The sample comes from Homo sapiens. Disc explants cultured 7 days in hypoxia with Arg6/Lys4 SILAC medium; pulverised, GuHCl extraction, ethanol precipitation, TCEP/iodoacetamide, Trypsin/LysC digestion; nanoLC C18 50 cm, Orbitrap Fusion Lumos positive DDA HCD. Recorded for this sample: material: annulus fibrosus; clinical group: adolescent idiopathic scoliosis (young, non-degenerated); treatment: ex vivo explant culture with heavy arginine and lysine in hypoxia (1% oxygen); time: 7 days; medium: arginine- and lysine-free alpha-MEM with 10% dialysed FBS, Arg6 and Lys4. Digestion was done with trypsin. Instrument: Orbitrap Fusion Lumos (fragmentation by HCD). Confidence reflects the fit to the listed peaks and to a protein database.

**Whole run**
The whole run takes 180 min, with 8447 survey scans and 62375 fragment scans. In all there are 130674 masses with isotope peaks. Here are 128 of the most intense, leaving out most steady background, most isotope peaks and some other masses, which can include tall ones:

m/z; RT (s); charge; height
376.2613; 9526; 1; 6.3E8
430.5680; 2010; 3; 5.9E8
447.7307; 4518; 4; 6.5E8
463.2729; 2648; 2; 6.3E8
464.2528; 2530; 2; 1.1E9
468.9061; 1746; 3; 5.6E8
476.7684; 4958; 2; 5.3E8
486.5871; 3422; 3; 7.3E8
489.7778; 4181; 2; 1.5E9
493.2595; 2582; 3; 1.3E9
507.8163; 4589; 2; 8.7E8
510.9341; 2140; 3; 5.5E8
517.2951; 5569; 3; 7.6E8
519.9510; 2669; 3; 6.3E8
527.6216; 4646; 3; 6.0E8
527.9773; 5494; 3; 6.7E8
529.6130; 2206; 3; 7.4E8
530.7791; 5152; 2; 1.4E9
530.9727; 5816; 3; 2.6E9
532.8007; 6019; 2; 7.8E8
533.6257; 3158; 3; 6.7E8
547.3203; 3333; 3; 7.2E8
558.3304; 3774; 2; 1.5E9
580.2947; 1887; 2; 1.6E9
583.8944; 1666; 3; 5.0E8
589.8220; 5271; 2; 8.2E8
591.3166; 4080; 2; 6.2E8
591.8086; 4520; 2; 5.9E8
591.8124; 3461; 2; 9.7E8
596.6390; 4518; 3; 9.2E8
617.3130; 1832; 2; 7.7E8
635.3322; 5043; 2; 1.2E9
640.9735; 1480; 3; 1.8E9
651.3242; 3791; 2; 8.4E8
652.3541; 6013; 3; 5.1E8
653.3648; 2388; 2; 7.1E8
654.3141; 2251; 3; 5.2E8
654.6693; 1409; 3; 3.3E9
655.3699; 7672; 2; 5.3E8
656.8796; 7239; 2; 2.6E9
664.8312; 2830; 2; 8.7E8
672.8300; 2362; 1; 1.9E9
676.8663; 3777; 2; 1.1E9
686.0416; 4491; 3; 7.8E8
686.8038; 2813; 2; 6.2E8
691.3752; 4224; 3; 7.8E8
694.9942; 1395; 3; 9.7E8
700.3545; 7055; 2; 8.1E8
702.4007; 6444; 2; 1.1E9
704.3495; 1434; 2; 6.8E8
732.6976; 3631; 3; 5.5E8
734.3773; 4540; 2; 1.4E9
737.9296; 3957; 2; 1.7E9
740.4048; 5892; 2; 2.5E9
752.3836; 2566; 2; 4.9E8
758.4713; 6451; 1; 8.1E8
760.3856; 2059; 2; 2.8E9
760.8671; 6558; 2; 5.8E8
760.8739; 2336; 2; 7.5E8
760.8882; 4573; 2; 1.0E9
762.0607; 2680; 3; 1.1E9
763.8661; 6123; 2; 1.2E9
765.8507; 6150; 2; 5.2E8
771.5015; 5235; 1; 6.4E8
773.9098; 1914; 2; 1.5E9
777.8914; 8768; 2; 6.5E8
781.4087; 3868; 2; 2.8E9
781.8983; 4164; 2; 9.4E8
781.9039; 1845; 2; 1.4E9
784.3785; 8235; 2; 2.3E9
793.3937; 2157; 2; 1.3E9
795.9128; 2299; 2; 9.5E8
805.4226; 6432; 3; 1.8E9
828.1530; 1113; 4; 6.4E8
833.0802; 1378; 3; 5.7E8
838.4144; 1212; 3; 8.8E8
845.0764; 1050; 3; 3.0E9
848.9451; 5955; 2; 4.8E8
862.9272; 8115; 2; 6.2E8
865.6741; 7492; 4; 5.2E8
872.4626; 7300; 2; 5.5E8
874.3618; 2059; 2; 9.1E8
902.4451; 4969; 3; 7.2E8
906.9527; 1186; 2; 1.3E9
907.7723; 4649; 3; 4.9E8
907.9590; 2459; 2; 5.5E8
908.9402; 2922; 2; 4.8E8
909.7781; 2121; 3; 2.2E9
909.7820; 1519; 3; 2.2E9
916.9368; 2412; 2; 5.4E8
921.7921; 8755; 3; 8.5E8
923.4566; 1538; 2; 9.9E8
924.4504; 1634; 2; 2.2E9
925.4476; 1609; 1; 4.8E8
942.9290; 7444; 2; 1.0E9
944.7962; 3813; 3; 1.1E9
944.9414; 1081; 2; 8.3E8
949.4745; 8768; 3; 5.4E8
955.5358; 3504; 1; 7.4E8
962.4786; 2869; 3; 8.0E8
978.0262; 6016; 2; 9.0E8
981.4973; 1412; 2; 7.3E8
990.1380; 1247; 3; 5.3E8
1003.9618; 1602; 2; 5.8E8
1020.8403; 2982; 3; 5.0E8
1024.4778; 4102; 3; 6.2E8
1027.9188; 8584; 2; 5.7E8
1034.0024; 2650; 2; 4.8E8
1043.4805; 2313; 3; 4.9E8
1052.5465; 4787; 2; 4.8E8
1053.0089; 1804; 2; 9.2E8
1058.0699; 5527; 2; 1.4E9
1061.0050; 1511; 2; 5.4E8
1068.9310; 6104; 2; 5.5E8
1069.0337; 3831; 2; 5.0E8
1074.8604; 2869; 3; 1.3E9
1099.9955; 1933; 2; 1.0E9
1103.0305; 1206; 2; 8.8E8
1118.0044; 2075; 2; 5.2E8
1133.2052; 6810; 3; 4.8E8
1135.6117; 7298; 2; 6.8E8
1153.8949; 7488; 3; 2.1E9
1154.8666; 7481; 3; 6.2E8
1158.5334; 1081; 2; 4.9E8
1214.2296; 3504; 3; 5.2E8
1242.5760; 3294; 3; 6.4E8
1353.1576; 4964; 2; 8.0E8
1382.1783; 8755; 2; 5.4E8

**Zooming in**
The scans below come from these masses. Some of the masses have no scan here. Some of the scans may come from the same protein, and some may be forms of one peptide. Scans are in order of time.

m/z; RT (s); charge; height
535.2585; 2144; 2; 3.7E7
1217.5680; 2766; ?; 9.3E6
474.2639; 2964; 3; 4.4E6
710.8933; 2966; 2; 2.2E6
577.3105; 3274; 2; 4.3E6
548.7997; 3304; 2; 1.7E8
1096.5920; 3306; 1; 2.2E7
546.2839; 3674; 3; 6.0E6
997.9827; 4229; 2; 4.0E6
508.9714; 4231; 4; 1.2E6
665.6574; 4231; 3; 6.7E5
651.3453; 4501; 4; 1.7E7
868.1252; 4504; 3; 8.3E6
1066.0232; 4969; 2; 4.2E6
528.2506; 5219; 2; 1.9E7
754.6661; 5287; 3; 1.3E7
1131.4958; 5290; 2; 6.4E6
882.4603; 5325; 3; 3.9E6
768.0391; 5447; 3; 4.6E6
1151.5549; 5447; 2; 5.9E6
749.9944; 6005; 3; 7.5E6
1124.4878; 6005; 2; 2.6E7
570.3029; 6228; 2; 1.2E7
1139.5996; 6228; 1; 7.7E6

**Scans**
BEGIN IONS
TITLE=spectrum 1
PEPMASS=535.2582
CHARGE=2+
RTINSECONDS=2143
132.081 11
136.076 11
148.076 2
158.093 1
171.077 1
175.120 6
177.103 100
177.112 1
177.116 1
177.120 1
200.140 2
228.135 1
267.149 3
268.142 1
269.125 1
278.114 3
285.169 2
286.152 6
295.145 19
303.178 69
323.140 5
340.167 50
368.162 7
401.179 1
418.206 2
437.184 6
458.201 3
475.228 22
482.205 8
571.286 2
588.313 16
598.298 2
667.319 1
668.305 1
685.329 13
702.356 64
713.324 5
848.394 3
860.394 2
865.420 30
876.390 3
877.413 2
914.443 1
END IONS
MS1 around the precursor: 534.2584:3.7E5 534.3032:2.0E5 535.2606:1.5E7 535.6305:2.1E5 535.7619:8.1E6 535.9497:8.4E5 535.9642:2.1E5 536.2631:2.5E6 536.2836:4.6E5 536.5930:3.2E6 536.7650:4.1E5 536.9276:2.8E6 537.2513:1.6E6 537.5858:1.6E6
Interpretation: [Carbamidomethyl]-FYNIGDQR
Match probability: 0.90
Fragment matches:
m/z 136.076: immonium Y
m/z 158.093: y1-NH3
m/z 175.120: y1
m/z 177.103: a1
m/z 200.140: internal NI-CO
m/z 228.135: internal NI
m/z 278.114: internal YN
m/z 285.169: y2-H2O
m/z 286.152: y2-NH3
m/z 303.178: y2
m/z 340.167: a2
m/z 368.162: b2
m/z 401.179: y3-NH3
m/z 418.206: y3
m/z 458.201: y4-NH3
m/z 475.228: y4
m/z 482.205: b3
m/z 571.286: y5-NH3
m/z 588.313: y5
m/z 685.329: y6-NH3
m/z 702.356: y6
m/z 848.394: y7-NH3
m/z 865.420: y7

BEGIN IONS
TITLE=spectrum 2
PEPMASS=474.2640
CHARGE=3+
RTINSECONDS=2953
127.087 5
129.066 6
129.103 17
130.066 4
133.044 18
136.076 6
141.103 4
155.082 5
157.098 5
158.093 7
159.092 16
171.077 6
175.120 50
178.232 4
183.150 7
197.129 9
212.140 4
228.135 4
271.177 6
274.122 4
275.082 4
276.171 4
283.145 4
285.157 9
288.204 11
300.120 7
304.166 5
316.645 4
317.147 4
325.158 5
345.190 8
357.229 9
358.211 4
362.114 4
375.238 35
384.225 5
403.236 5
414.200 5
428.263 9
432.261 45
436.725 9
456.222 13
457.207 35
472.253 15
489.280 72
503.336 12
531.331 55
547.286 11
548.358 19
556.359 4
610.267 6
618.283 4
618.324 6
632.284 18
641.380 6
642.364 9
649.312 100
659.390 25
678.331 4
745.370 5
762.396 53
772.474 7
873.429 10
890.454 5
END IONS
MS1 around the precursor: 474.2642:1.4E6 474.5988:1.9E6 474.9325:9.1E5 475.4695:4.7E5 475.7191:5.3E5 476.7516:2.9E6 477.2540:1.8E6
Interpretation: KFVGVQLC[Carbamidomethyl]NSLR
Match probability: 0.99
Fragment matches:
m/z 129.103: internal VG-CO
m/z 133.044: immonium C(cam)
m/z 157.098: internal VG
m/z 158.093: y1-NH3
m/z 175.120: y1
m/z 228.135: internal VQ
m/z 271.177: y2-NH3
m/z 274.122: internal LC[Carbamidomethyl]
m/z 275.082: internal C[Carbamidomethyl]N
m/z 276.171: b2
m/z 285.157: internal GVQ
m/z 288.204: y2
m/z 304.166: internal FVG
m/z 316.645: y5-NH3^2+
m/z 325.158: y5^2+
m/z 357.229: b3-H2O
m/z 358.211: b3-NH3
m/z 362.114: internal C[Carbamidomethyl]NS
m/z 375.238: b3
m/z 384.225: internal VGVQ
m/z 403.236: internal FVGV
m/z 432.261: b4
m/z 436.725: y7-H2O^2+
m/z 472.253: y4-NH3
m/z 489.280: y4
m/z 503.336: a5
m/z 531.331: b5
m/z 632.284: y5-NH3
m/z 641.380: b6-H2O
m/z 642.364: b6-NH3
m/z 649.312: y5
m/z 659.390: b6
m/z 745.370: y6-NH3
m/z 762.396: y6
m/z 772.474: b7
m/z 873.429: y7-NH3
m/z 890.454: y7

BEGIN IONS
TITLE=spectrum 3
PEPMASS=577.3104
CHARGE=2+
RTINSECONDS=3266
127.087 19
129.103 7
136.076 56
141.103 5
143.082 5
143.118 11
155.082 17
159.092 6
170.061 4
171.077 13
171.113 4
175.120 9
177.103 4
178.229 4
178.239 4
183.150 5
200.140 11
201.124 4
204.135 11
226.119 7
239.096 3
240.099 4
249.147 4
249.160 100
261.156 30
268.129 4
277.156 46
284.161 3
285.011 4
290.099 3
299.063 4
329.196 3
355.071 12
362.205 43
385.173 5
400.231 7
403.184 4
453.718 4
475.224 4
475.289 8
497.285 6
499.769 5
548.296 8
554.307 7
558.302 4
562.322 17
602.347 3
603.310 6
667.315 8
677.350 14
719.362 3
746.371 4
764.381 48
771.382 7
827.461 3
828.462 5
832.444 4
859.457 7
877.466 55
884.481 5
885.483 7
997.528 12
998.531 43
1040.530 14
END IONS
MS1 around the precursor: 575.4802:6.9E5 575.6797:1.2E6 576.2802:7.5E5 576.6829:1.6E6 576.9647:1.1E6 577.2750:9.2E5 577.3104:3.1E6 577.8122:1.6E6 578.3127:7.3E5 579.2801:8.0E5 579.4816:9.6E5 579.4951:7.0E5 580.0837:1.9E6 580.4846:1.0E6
Interpretation: no peptide assigned

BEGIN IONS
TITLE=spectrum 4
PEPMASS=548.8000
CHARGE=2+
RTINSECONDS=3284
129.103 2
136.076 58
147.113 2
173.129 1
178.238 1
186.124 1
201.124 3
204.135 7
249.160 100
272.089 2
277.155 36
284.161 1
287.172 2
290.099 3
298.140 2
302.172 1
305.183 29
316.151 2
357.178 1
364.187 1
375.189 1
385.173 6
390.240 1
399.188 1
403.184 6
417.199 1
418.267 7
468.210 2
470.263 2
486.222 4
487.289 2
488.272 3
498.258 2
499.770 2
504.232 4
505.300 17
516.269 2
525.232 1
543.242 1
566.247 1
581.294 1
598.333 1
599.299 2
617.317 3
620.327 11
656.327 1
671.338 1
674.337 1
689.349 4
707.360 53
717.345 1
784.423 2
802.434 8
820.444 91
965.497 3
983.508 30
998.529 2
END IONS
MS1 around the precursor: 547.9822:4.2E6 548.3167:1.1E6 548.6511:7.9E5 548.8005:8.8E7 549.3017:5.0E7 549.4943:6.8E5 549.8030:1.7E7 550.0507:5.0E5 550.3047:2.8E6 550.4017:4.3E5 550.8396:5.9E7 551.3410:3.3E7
Interpretation: IYLSDSLTGK
Match probability: 0.99
Fragment matches:
m/z 129.103: y1-H2O
m/z 136.076: immonium Y
m/z 147.113: y1
m/z 173.129: internal LS-CO
m/z 186.124: y2-H2O
m/z 201.124: internal LS
m/z 204.135: y2
m/z 249.160: a2
m/z 272.089: internal SDS-H2O
m/z 277.155: b2
m/z 284.161: internal SLT-H2O
m/z 287.172: y3-H2O
m/z 290.099: internal SDS
m/z 298.140: internal LSD-H2O
m/z 302.172: internal SLT
m/z 305.183: y3
m/z 316.151: internal LSD
m/z 364.187: internal YLS
m/z 390.240: b3
m/z 403.184: internal LSDS
m/z 417.199: internal DSLT
m/z 418.267: y4
m/z 487.289: y5-H2O
m/z 488.272: y5-NH3
m/z 505.300: y5
m/z 620.327: y6
m/z 689.349: y7-H2O
m/z 707.360: y7
m/z 802.434: y8-H2O
m/z 820.444: y8
m/z 965.497: y9-H2O
m/z 983.508: y9

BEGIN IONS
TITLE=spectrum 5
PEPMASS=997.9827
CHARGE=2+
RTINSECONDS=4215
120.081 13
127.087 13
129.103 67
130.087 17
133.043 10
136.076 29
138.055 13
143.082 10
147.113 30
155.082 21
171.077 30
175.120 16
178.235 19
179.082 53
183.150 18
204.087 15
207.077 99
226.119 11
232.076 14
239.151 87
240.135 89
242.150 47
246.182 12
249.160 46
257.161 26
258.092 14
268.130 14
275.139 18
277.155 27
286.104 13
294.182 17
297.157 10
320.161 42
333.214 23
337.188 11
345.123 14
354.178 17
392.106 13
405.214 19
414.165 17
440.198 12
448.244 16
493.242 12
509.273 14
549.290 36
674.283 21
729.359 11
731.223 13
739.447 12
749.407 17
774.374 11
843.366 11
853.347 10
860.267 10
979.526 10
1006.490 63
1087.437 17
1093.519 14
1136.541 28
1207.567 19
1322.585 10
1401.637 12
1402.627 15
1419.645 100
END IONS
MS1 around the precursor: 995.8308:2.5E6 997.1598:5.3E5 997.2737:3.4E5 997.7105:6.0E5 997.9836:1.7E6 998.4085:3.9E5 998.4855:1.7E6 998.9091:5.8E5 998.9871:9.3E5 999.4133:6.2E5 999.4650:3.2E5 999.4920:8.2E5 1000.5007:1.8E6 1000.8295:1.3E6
Interpretation: [Carbamyl]-YIQKPDNSPC[Carbamidomethyl]SITDSVK
Match probability: 0.90
Fragment matches:
m/z 129.103: y1-H2O
m/z 130.087: y1-NH3
m/z 133.043: immonium C(cam)
m/z 136.076: immonium Y
m/z 147.113: y1
m/z 179.082: a1
m/z 207.077: b1
m/z 246.182: y2
m/z 320.161: b2
m/z 333.214: y3
m/z 345.123: internal SPC[Carbamidomethyl]
m/z 414.165: internal PDNS
m/z 448.244: y4
m/z 549.290: y5
m/z 674.283: internal PC[Carbamidomethyl]SITD
m/z 749.407: y7
m/z 1006.490: y9
m/z 1093.519: y10
m/z 1207.567: y11
m/z 1322.585: y12
m/z 1401.637: y13-H2O
m/z 1402.627: y13-NH3
m/z 1419.645: y13

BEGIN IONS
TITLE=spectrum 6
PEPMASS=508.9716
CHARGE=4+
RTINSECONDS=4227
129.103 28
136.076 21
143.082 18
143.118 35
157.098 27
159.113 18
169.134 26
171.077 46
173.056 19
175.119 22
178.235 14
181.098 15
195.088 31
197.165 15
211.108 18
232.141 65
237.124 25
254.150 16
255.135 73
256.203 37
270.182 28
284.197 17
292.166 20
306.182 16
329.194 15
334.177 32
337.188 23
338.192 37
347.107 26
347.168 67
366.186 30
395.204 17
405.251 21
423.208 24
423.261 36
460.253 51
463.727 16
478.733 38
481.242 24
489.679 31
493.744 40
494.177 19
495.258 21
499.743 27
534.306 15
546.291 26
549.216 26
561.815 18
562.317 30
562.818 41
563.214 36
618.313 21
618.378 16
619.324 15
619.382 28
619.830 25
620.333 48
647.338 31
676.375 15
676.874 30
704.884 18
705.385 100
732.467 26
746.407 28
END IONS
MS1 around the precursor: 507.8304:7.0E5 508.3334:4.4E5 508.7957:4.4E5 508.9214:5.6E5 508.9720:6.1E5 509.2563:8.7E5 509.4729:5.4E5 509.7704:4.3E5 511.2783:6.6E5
Interpretation: GHGEDH[Carbamidomethyl]C[Carbamidomethyl]QFVDSFLDGR
Match probability: 0.25
Other candidates: [Carbamidomethyl]-GHGEDHC[Carbamidomethyl]QFVDSFLDGR [0.05]
Fragment matches under the best match:
m/z 175.119: y1
m/z 195.088: b2
m/z 232.141: y2
m/z 347.168: y3
m/z 460.253: y4
m/z 489.679: b8^2+
m/z 563.214: b9^2+

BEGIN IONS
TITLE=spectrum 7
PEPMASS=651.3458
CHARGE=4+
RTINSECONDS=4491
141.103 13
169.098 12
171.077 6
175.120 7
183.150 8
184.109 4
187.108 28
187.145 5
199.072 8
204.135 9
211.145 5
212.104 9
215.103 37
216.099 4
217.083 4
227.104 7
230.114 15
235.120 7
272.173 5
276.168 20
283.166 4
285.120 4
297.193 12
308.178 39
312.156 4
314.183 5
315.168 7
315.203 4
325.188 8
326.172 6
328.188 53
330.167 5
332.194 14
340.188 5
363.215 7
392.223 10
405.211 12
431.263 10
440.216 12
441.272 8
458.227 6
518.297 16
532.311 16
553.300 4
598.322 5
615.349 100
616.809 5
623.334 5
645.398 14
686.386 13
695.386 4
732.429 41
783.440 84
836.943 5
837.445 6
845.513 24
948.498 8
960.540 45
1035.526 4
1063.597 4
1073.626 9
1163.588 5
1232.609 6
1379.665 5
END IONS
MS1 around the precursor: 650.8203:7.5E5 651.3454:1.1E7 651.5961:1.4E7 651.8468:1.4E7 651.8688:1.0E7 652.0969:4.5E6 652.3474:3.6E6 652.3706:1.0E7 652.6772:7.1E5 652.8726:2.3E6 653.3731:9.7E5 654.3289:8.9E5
Interpretation: DVLLPHKPYPEVSQSEPAPLETR
Match probability: 0.99
Fragment matches:
m/z 141.103: internal PA-CO
m/z 169.098: internal PA
m/z 175.120: y1
m/z 183.150: internal LP-CO
m/z 187.108: a2
m/z 199.072: internal SE-H2O
m/z 211.145: internal LP
m/z 215.103: b2
m/z 216.099: internal SQ
m/z 217.083: internal SE
m/z 227.104: internal PE
m/z 235.120: internal PH
m/z 276.168: y2
m/z 308.178: y5^2+
m/z 315.168: internal VSQ
m/z 326.172: internal PEV
m/z 328.188: b3
m/z 340.188: internal PLE
m/z 363.215: internal PHK
m/z 392.223: y7^2+
m/z 405.211: y3
m/z 441.272: b4
m/z 518.297: y4
m/z 598.322: y5-NH3
m/z 615.349: y5
m/z 623.334: internal PHKPY
m/z 686.386: y6
m/z 783.440: y7
m/z 836.943: b15-H2O^2+
m/z 837.445: b15-H2O^2+ 13C
m/z 1063.597: b9

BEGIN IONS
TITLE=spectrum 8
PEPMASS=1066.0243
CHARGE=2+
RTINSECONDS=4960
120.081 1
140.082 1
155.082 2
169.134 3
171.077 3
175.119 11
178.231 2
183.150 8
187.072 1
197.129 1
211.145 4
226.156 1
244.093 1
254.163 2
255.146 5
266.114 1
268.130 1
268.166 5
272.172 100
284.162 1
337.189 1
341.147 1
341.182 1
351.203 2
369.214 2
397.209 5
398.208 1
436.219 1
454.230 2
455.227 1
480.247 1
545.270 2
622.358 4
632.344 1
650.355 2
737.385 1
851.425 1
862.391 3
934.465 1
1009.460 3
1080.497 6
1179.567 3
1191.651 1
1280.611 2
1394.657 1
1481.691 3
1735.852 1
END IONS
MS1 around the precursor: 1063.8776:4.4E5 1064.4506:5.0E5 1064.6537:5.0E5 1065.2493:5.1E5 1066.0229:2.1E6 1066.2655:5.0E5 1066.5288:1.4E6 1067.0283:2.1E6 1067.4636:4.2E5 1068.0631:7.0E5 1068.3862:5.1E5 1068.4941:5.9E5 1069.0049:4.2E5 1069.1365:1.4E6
Interpretation: PLGEGPVSNTVAFSTESADPR
Match probability: 0.99
Fragment matches:
m/z 120.081: immonium F
m/z 155.082: internal GP
m/z 169.134: internal PV-CO
m/z 175.119: y1
m/z 183.150: a2
m/z 187.072: internal GE
m/z 197.129: internal PV
m/z 211.145: b2
m/z 244.093: internal GEG
m/z 254.163: y2-H2O
m/z 255.146: y2-NH3
m/z 268.166: b3
m/z 272.172: y2
m/z 284.162: internal PVS
m/z 341.147: internal GEGP
m/z 341.182: internal GPVS
m/z 369.214: a4
m/z 397.209: b4
m/z 398.208: internal PVSN
m/z 436.219: b5-H2O
m/z 454.230: b5
m/z 545.270: y5
m/z 622.358: a7
m/z 632.344: b7-H2O
m/z 650.355: b7
m/z 737.385: b8
m/z 851.425: b9
m/z 862.391: y8
m/z 934.465: b10-H2O
m/z 1009.460: y9
m/z 1080.497: y10
m/z 1179.567: y11
m/z 1280.611: y12
m/z 1394.657: y13
m/z 1481.691: y14

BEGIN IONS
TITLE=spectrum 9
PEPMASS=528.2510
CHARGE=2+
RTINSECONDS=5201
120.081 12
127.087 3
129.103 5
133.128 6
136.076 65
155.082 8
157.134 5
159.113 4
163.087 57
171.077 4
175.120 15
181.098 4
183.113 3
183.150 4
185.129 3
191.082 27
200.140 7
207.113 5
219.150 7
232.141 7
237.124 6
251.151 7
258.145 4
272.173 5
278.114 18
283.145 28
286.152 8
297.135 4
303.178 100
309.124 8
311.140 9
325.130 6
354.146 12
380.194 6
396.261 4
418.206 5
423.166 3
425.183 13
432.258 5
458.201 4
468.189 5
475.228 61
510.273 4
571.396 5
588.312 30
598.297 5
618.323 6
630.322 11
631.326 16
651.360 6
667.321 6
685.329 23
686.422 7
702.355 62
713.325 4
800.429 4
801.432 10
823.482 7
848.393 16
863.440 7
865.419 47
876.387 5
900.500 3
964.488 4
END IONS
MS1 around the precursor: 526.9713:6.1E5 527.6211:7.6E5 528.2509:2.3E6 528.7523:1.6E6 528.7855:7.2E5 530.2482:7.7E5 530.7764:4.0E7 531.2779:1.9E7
Compared with scan 1, this peptide measures about 14.01 Da lighter. Recurring here: scan 1's y1, y2, y3, y4, y5, y6 and y7. Shifted by that mass: that scan's b2 to 354.146, b3 to 468.189.
Interpretation: [Carbamyl]-FYNIGDQR
Match probability: 0.90
Fragment matches:
m/z 120.081: immonium F
m/z 136.076: immonium Y
m/z 163.087: a1
m/z 175.120: y1
m/z 191.082: b1
m/z 278.114: internal YN
m/z 286.152: y2-NH3
m/z 303.178: y2
m/z 354.146: b2
m/z 418.206: y3
m/z 458.201: y4-NH3
m/z 468.189: b3
m/z 475.228: y4
m/z 588.312: y5
m/z 685.329: y6-NH3
m/z 702.355: y6
m/z 848.393: y7-NH3
m/z 865.419: y7

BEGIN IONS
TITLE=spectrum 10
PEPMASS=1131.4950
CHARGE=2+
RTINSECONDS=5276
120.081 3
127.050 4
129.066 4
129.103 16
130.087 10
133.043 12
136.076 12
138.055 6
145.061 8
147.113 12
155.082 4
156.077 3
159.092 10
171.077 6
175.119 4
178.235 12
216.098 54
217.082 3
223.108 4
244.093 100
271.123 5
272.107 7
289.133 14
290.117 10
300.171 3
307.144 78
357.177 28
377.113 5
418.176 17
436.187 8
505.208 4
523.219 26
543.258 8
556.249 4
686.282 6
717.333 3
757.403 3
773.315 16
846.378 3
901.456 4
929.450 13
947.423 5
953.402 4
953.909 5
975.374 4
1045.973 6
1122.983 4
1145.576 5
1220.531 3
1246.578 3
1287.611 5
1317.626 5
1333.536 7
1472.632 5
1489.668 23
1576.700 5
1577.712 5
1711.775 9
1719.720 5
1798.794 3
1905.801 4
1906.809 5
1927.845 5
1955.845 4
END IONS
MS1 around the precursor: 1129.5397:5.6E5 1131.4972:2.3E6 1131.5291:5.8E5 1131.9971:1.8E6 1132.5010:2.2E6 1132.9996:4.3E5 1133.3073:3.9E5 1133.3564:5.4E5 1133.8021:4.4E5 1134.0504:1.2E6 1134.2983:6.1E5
Interpretation: [Carbamidomethyl]-DAIWTERPFNSDSYSEC[Carbamidomethyl]K
Match probability: 0.70
Fragment matches:
m/z 120.081: immonium F
m/z 129.103: y1-H2O
m/z 130.087: y1-NH3
m/z 133.043: immonium C(cam)
m/z 136.076: immonium Y
m/z 145.061: a1
m/z 147.113: y1
m/z 159.092: immonium W
m/z 216.098: a2
m/z 217.082: internal SE
m/z 244.093: b2
m/z 289.133: y2-H2O
m/z 290.117: y2-NH3
m/z 300.171: internal IW
m/z 307.144: y2
m/z 357.177: b3
m/z 377.113: internal SEC[Carbamidomethyl]
m/z 418.176: y3-H2O
m/z 436.187: y3
m/z 505.208: y4-H2O
m/z 523.219: y4
m/z 543.258: b4
m/z 686.282: y5
m/z 773.315: y6
m/z 901.456: a7
m/z 929.450: b7
m/z 953.402: y15^2+
m/z 953.909: y15^2+ 13C
m/z 975.374: y8
m/z 1122.983: precursor-NH3^2+
m/z 1287.611: b10
m/z 1333.536: y11
m/z 1489.668: b12
m/z 1576.700: b13
m/z 1577.712: b13 13C
m/z 1719.720: y14
m/z 1905.801: y15
m/z 1906.809: y15 13C
m/z 1927.845: a16
m/z 1955.845: b16

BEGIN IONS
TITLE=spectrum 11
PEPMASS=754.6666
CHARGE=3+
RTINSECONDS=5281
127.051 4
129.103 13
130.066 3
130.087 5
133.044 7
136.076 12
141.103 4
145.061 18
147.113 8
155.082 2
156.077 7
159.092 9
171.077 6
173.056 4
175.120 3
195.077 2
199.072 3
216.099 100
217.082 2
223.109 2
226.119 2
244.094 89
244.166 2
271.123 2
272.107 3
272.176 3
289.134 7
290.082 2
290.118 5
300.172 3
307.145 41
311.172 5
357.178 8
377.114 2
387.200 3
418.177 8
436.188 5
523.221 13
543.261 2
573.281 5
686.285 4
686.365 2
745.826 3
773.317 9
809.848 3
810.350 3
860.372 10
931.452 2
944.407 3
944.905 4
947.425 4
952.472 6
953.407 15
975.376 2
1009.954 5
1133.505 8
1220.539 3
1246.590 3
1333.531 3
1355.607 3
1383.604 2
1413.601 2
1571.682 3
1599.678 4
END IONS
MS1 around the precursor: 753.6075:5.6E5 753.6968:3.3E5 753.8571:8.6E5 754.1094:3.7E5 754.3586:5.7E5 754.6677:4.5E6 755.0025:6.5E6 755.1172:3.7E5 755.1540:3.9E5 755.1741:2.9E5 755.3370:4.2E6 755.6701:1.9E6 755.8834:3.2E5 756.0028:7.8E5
Interpretation: [Carbamidomethyl]-DAIWTERPFNSDSYSEC[Carbamidomethyl]K
Match probability: 0.90
Fragment matches:
m/z 129.103: y1-H2O
m/z 130.087: y1-NH3
m/z 133.044: immonium C(cam)
m/z 136.076: immonium Y
m/z 145.061: a1
m/z 147.113: y1
m/z 159.092: immonium W
m/z 173.056: b1
m/z 199.072: internal SE-H2O
m/z 216.099: a2
m/z 217.082: internal SE
m/z 244.094: b2
m/z 272.176: internal IW-CO
m/z 289.134: y2-H2O
m/z 290.082: internal EC[Carbamidomethyl]
m/z 290.118: y2-NH3
m/z 300.172: internal IW
m/z 307.145: y2
m/z 357.178: b3
m/z 377.114: internal SEC[Carbamidomethyl]
m/z 387.200: internal TER
m/z 418.177: y3-H2O
m/z 436.188: y3
m/z 523.221: y4
m/z 543.261: b4
m/z 573.281: internal WTER
m/z 686.285: y5
m/z 773.317: y6
m/z 809.848: y13^2+
m/z 810.350: y13^2+ 13C
m/z 860.372: y14^2+
m/z 944.407: y15-H2O^2+
m/z 944.905: y15-NH3^2+
m/z 953.407: y15^2+
m/z 975.376: y8
m/z 1009.954: y16^2+
m/z 1333.531: y11

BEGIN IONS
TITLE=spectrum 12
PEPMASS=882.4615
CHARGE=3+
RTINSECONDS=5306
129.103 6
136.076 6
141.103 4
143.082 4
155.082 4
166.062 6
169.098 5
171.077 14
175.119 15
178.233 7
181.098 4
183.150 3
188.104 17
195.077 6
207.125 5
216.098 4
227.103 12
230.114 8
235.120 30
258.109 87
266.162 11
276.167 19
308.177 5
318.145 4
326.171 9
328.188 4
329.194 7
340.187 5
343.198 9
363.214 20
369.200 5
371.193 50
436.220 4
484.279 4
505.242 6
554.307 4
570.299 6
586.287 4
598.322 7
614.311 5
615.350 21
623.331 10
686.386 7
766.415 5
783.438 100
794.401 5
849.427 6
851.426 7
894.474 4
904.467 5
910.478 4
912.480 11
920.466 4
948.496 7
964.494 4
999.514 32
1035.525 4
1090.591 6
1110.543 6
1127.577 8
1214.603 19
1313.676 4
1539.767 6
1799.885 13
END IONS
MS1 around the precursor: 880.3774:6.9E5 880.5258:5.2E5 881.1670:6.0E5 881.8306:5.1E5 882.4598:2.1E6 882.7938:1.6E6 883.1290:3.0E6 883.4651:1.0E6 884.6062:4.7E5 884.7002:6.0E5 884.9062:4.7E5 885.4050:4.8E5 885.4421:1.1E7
Compared with scan 7, the neutral mass is about 43.01 Da heavier. Shared peaks include that scan's y1, y2, y5, y5^2+, y6 and y7. Shifted by that mass: that scan's b2 to 258.109, b3 to 371.193, b4 to 484.279.
Interpretation: [Carbamyl]-DVLLPHKPYPEVSQSEPAPLETR
Match probability: 0.90
Fragment matches:
m/z 136.076: immonium Y
m/z 141.103: internal PA-CO
m/z 169.098: internal PA
m/z 175.119: y1
m/z 188.104: internal SQ-CO
m/z 207.125: internal PH-CO
m/z 216.098: internal SQ
m/z 227.103: internal PE
m/z 230.114: a2
m/z 235.120: internal PH
m/z 258.109: b2
m/z 266.162: internal HK
m/z 276.167: y2
m/z 308.177: y5^2+
m/z 326.171: internal PEV
m/z 340.187: internal PLE
m/z 343.198: a3
m/z 363.214: internal PHK
m/z 371.193: b3
m/z 484.279: b4
m/z 586.287: internal PYPEV
m/z 598.322: y5-NH3
m/z 615.350: y5
m/z 623.331: internal PHKPY
m/z 686.386: y6
m/z 766.415: y7-NH3
m/z 783.438: y7
m/z 894.474: y8-H2O
m/z 912.480: y8
m/z 964.494: y17^2+
m/z 999.514: y9
m/z 1110.543: y10-NH3
m/z 1127.577: y10
m/z 1214.603: y11
m/z 1313.676: y12
m/z 1539.767: y14
m/z 1799.885: y16

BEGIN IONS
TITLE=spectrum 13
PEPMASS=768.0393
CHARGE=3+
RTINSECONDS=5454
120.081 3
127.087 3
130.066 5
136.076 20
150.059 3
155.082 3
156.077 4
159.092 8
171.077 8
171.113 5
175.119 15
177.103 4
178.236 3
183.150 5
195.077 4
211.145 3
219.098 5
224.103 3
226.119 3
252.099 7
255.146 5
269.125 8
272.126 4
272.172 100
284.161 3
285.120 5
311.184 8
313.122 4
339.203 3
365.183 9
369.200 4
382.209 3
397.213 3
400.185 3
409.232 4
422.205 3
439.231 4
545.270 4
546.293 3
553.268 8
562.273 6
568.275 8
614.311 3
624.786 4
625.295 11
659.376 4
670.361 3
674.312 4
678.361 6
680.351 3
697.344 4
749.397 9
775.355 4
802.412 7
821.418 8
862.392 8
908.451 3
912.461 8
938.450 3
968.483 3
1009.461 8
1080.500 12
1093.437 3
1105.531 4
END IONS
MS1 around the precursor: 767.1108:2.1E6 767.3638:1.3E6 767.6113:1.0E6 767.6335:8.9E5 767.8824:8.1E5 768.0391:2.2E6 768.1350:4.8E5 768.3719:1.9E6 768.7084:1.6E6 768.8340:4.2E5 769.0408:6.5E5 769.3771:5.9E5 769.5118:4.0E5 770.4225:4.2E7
Relative to scan 8, this peptide measures about 171.06 Da heavier. Recurring here: that scan's y1, y2, y5, y8, y9 and y10. Shifted by that mass: that scan's b2 to 382.209 (b3 here), b3 to 439.231 (b4 here), b4 to 568.275 (b5 here), b5 to 625.295 (b6 here), b7 to 821.418 (b8 here).
Interpretation: [Carbamidomethyl]-NPLGEGPVSNTVAFSTESADPR
Match probability: 0.60
Fragment matches:
m/z 120.081: immonium F
m/z 127.087: internal GP-CO
m/z 155.082: internal GP
m/z 171.113: internal LG
m/z 175.119: y1
m/z 183.150: internal PL-CO
m/z 211.145: internal PL
m/z 252.099: b2-NH3
m/z 255.146: y2-NH3
m/z 269.125: b2
m/z 272.172: y2
m/z 284.161: internal PVS
m/z 365.183: b3-NH3
m/z 382.209: b3
m/z 422.205: b4-NH3
m/z 439.231: b4
m/z 545.270: y5
m/z 568.275: b5
m/z 625.295: b6
m/z 674.312: y6
m/z 775.355: y7
m/z 821.418: b8
m/z 862.392: y8
m/z 908.451: b9
m/z 1009.461: y9
m/z 1080.500: y10
m/z 1105.531: b11-H2O

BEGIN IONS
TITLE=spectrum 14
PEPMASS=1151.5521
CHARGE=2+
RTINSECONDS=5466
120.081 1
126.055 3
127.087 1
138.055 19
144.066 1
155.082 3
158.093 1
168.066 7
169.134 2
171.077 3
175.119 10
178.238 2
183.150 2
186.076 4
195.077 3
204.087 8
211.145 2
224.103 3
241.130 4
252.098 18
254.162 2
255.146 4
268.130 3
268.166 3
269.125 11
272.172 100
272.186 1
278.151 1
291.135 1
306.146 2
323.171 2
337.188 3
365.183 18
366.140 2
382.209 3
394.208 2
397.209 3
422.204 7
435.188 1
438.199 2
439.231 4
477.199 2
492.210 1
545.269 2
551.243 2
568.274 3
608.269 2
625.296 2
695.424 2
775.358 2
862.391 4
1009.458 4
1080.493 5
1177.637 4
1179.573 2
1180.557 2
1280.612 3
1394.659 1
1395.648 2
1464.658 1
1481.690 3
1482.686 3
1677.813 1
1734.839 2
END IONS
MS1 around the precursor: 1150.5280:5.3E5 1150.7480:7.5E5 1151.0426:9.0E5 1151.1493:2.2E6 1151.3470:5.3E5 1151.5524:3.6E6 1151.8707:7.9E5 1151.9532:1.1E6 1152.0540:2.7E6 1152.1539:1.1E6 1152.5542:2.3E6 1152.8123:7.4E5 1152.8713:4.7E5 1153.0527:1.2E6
Interpretation: [Carbamidomethyl]-NPLGEGPVSNTVAFSTESADPR
Match probability: 0.50
Fragment matches:
m/z 120.081: immonium F
m/z 127.087: internal GP-CO
m/z 155.082: internal GP
m/z 158.093: y1-NH3
m/z 175.119: y1
m/z 183.150: internal PL-CO
m/z 211.145: internal PL
m/z 241.130: a2
m/z 252.098: b2-NH3
m/z 254.162: y2-H2O
m/z 255.146: y2-NH3
m/z 268.166: internal PLG
m/z 269.125: b2
m/z 272.172: y2
m/z 306.146: internal AFS
m/z 365.183: b3-NH3
m/z 382.209: b3
m/z 397.209: internal PLGE
m/z 422.204: b4-NH3
m/z 439.231: b4
m/z 545.269: y5
m/z 551.243: b5-NH3
m/z 568.274: b5
m/z 608.269: b6-NH3
m/z 625.296: b6
m/z 775.358: y7
m/z 862.391: y8
m/z 1009.458: y9
m/z 1080.493: y10
m/z 1179.573: y11
m/z 1280.612: y12
m/z 1394.659: y13
m/z 1464.658: y14-NH3
m/z 1481.690: y14
m/z 1482.686: y14 13C
m/z 1677.813: y16
m/z 1734.839: y17

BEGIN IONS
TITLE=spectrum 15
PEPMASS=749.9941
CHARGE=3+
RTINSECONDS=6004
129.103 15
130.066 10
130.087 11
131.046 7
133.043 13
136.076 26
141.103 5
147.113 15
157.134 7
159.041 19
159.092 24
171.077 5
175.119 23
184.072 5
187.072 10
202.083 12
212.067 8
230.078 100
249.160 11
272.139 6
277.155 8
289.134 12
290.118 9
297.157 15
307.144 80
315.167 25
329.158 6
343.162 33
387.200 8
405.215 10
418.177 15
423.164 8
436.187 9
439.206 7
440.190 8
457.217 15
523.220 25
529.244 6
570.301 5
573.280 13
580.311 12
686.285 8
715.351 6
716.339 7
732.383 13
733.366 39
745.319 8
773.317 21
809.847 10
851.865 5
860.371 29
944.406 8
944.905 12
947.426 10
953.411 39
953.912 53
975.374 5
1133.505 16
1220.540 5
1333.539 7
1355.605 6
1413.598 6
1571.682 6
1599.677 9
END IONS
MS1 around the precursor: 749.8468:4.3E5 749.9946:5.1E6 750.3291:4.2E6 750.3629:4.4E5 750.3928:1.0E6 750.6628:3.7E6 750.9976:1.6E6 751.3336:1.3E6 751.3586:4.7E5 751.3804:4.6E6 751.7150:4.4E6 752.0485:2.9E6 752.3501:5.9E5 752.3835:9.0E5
Against scan 11, the neutral mass is about 14.02 Da lighter. Shared peaks include scan 11's y4, y5, y6, y8, y11, y13^2+, y14^2+ and y15^2+. Shifted by that mass: scan 11's b1 to 159.041, b2 to 230.078, b3 to 343.162, b4 to 529.244.
Interpretation: [Carbamyl]-DAIWTERPFNSDSYSEC[Carbamidomethyl]K
Match probability: 0.90
Fragment matches:
m/z 129.103: y1-H2O
m/z 130.087: y1-NH3
m/z 131.046: a1
m/z 133.043: immonium C(cam)
m/z 136.076: immonium Y
m/z 147.113: y1
m/z 159.041: b1
m/z 159.092: immonium W
m/z 202.083: a2
m/z 212.067: b2-H2O
m/z 230.078: b2
m/z 289.134: y2-H2O
m/z 290.118: y2-NH3
m/z 307.144: y2
m/z 315.167: a3
m/z 343.162: b3
m/z 387.200: internal TER
m/z 418.177: y3-H2O
m/z 436.187: y3
m/z 523.220: y4
m/z 529.244: b4
m/z 573.280: internal WTER
m/z 686.285: y5
m/z 745.319: y12^2+
m/z 773.317: y6
m/z 809.847: y13^2+
m/z 851.865: y14-NH3^2+
m/z 860.371: y14^2+
m/z 944.406: y15-H2O^2+
m/z 944.905: y15-NH3^2+
m/z 953.411: y15^2+
m/z 953.912: y15^2+ 13C
m/z 975.374: y8
m/z 1333.539: y11

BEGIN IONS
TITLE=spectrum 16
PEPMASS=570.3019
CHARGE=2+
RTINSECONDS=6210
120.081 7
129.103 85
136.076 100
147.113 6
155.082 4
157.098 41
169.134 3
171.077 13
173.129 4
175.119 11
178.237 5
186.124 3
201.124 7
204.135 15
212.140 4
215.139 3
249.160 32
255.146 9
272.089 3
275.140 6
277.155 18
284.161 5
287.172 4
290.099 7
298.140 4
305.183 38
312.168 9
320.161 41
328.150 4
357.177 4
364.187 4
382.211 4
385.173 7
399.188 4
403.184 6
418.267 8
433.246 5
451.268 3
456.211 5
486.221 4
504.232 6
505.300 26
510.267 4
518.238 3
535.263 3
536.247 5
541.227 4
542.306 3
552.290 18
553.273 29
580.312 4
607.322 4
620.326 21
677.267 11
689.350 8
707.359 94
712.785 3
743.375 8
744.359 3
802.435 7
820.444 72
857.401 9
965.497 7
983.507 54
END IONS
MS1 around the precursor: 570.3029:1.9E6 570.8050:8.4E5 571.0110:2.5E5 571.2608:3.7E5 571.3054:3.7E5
Against scan 4, this peptide measures about 43.00 Da heavier. Recurring here: that scan's y2, y3, y4, y5, y6, y7, y8 and y9. Moved by the same mass: that scan's b2 to 320.161, b3 to 433.246.
Interpretation: [Carbamyl]-IYLSDSLTGK
Match probability: 0.85
Fragment matches:
m/z 129.103: a1
m/z 136.076: immonium Y
m/z 147.113: y1
m/z 157.098: b1
m/z 173.129: internal LS-CO
m/z 186.124: y2-H2O
m/z 201.124: internal LS
m/z 204.135: y2
m/z 215.139: internal LT
m/z 249.160: internal YL-CO
m/z 272.089: internal SDS-H2O
m/z 277.155: internal YL
m/z 287.172: y3-H2O
m/z 290.099: internal SDS
m/z 305.183: y3
m/z 320.161: b2
m/z 364.187: internal YLS
m/z 403.184: internal LSDS
m/z 418.267: y4
m/z 433.246: b3
m/z 505.300: y5
m/z 620.326: y6
m/z 689.350: y7-H2O
m/z 707.359: y7
m/z 802.435: y8-H2O
m/z 820.444: y8
m/z 965.497: y9-H2O
m/z 983.507: y9

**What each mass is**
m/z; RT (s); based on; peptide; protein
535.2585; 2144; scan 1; [Carbamidomethyl]-FYNIGDQR; ABI3BP
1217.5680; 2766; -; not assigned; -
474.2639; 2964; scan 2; KFVGVQLC[Carbamidomethyl]NSLR; ABI3BP
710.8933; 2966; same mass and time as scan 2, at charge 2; KFVGVQLC[Carbamidomethyl]NSLR; ABI3BP
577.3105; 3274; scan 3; not assigned; -
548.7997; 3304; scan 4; IYLSDSLTGK; ABI3BP
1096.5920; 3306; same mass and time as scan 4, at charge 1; IYLSDSLTGK; ABI3BP
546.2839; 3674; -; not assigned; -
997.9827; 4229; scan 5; [Carbamyl]-YIQKPDNSPC[Carbamidomethyl]SITDSVK; ABI3BP
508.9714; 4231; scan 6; GHGEDH[Carbamidomethyl]C[Carbamidomethyl]QFVDSFLDGR (only a guess); ABI3BP, if the peptide is right
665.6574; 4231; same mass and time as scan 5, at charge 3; [Carbamyl]-YIQKPDNSPC[Carbamidomethyl]SITDSVK; ABI3BP
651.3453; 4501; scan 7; DVLLPHKPYPEVSQSEPAPLETR; ABI3BP
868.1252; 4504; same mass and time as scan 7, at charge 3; DVLLPHKPYPEVSQSEPAPLETR; ABI3BP
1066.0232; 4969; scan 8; PLGEGPVSNTVAFSTESADPR; ABI3BP
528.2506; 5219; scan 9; [Carbamyl]-FYNIGDQR; ABI3BP
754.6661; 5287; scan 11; [Carbamidomethyl]-DAIWTERPFNSDSYSEC[Carbamidomethyl]K; ABI3BP
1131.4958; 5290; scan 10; [Carbamidomethyl]-DAIWTERPFNSDSYSEC[Carbamidomethyl]K (uncertain); ABI3BP, if the peptide is right
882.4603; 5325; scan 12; [Carbamyl]-DVLLPHKPYPEVSQSEPAPLETR; ABI3BP
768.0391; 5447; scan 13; [Carbamidomethyl]-NPLGEGPVSNTVAFSTESADPR (uncertain); ABI3BP, if the peptide is right
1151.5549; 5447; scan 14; [Carbamidomethyl]-NPLGEGPVSNTVAFSTESADPR (only a guess); ABI3BP, if the peptide is right
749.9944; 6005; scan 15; [Carbamyl]-DAIWTERPFNSDSYSEC[Carbamidomethyl]K; ABI3BP
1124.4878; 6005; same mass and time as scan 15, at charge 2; [Carbamyl]-DAIWTERPFNSDSYSEC[Carbamidomethyl]K; ABI3BP
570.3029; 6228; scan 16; [Carbamyl]-IYLSDSLTGK; ABI3BP
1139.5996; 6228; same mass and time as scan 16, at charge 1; [Carbamyl]-IYLSDSLTGK; ABI3BP

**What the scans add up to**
- Scans 1, 2, 4, 5, 7, 8, 9, 11, 12, 15 and 16: 7 peptides of Target of Nesh-SH3 (ABI3BP, Q7Z7G0). These scans cover residues 579-601, 798-814, 909-929, 939-956, 968-979 and 982-999 of its 1068 residues. Scans 6, 10, 13 and 14 may belong here too.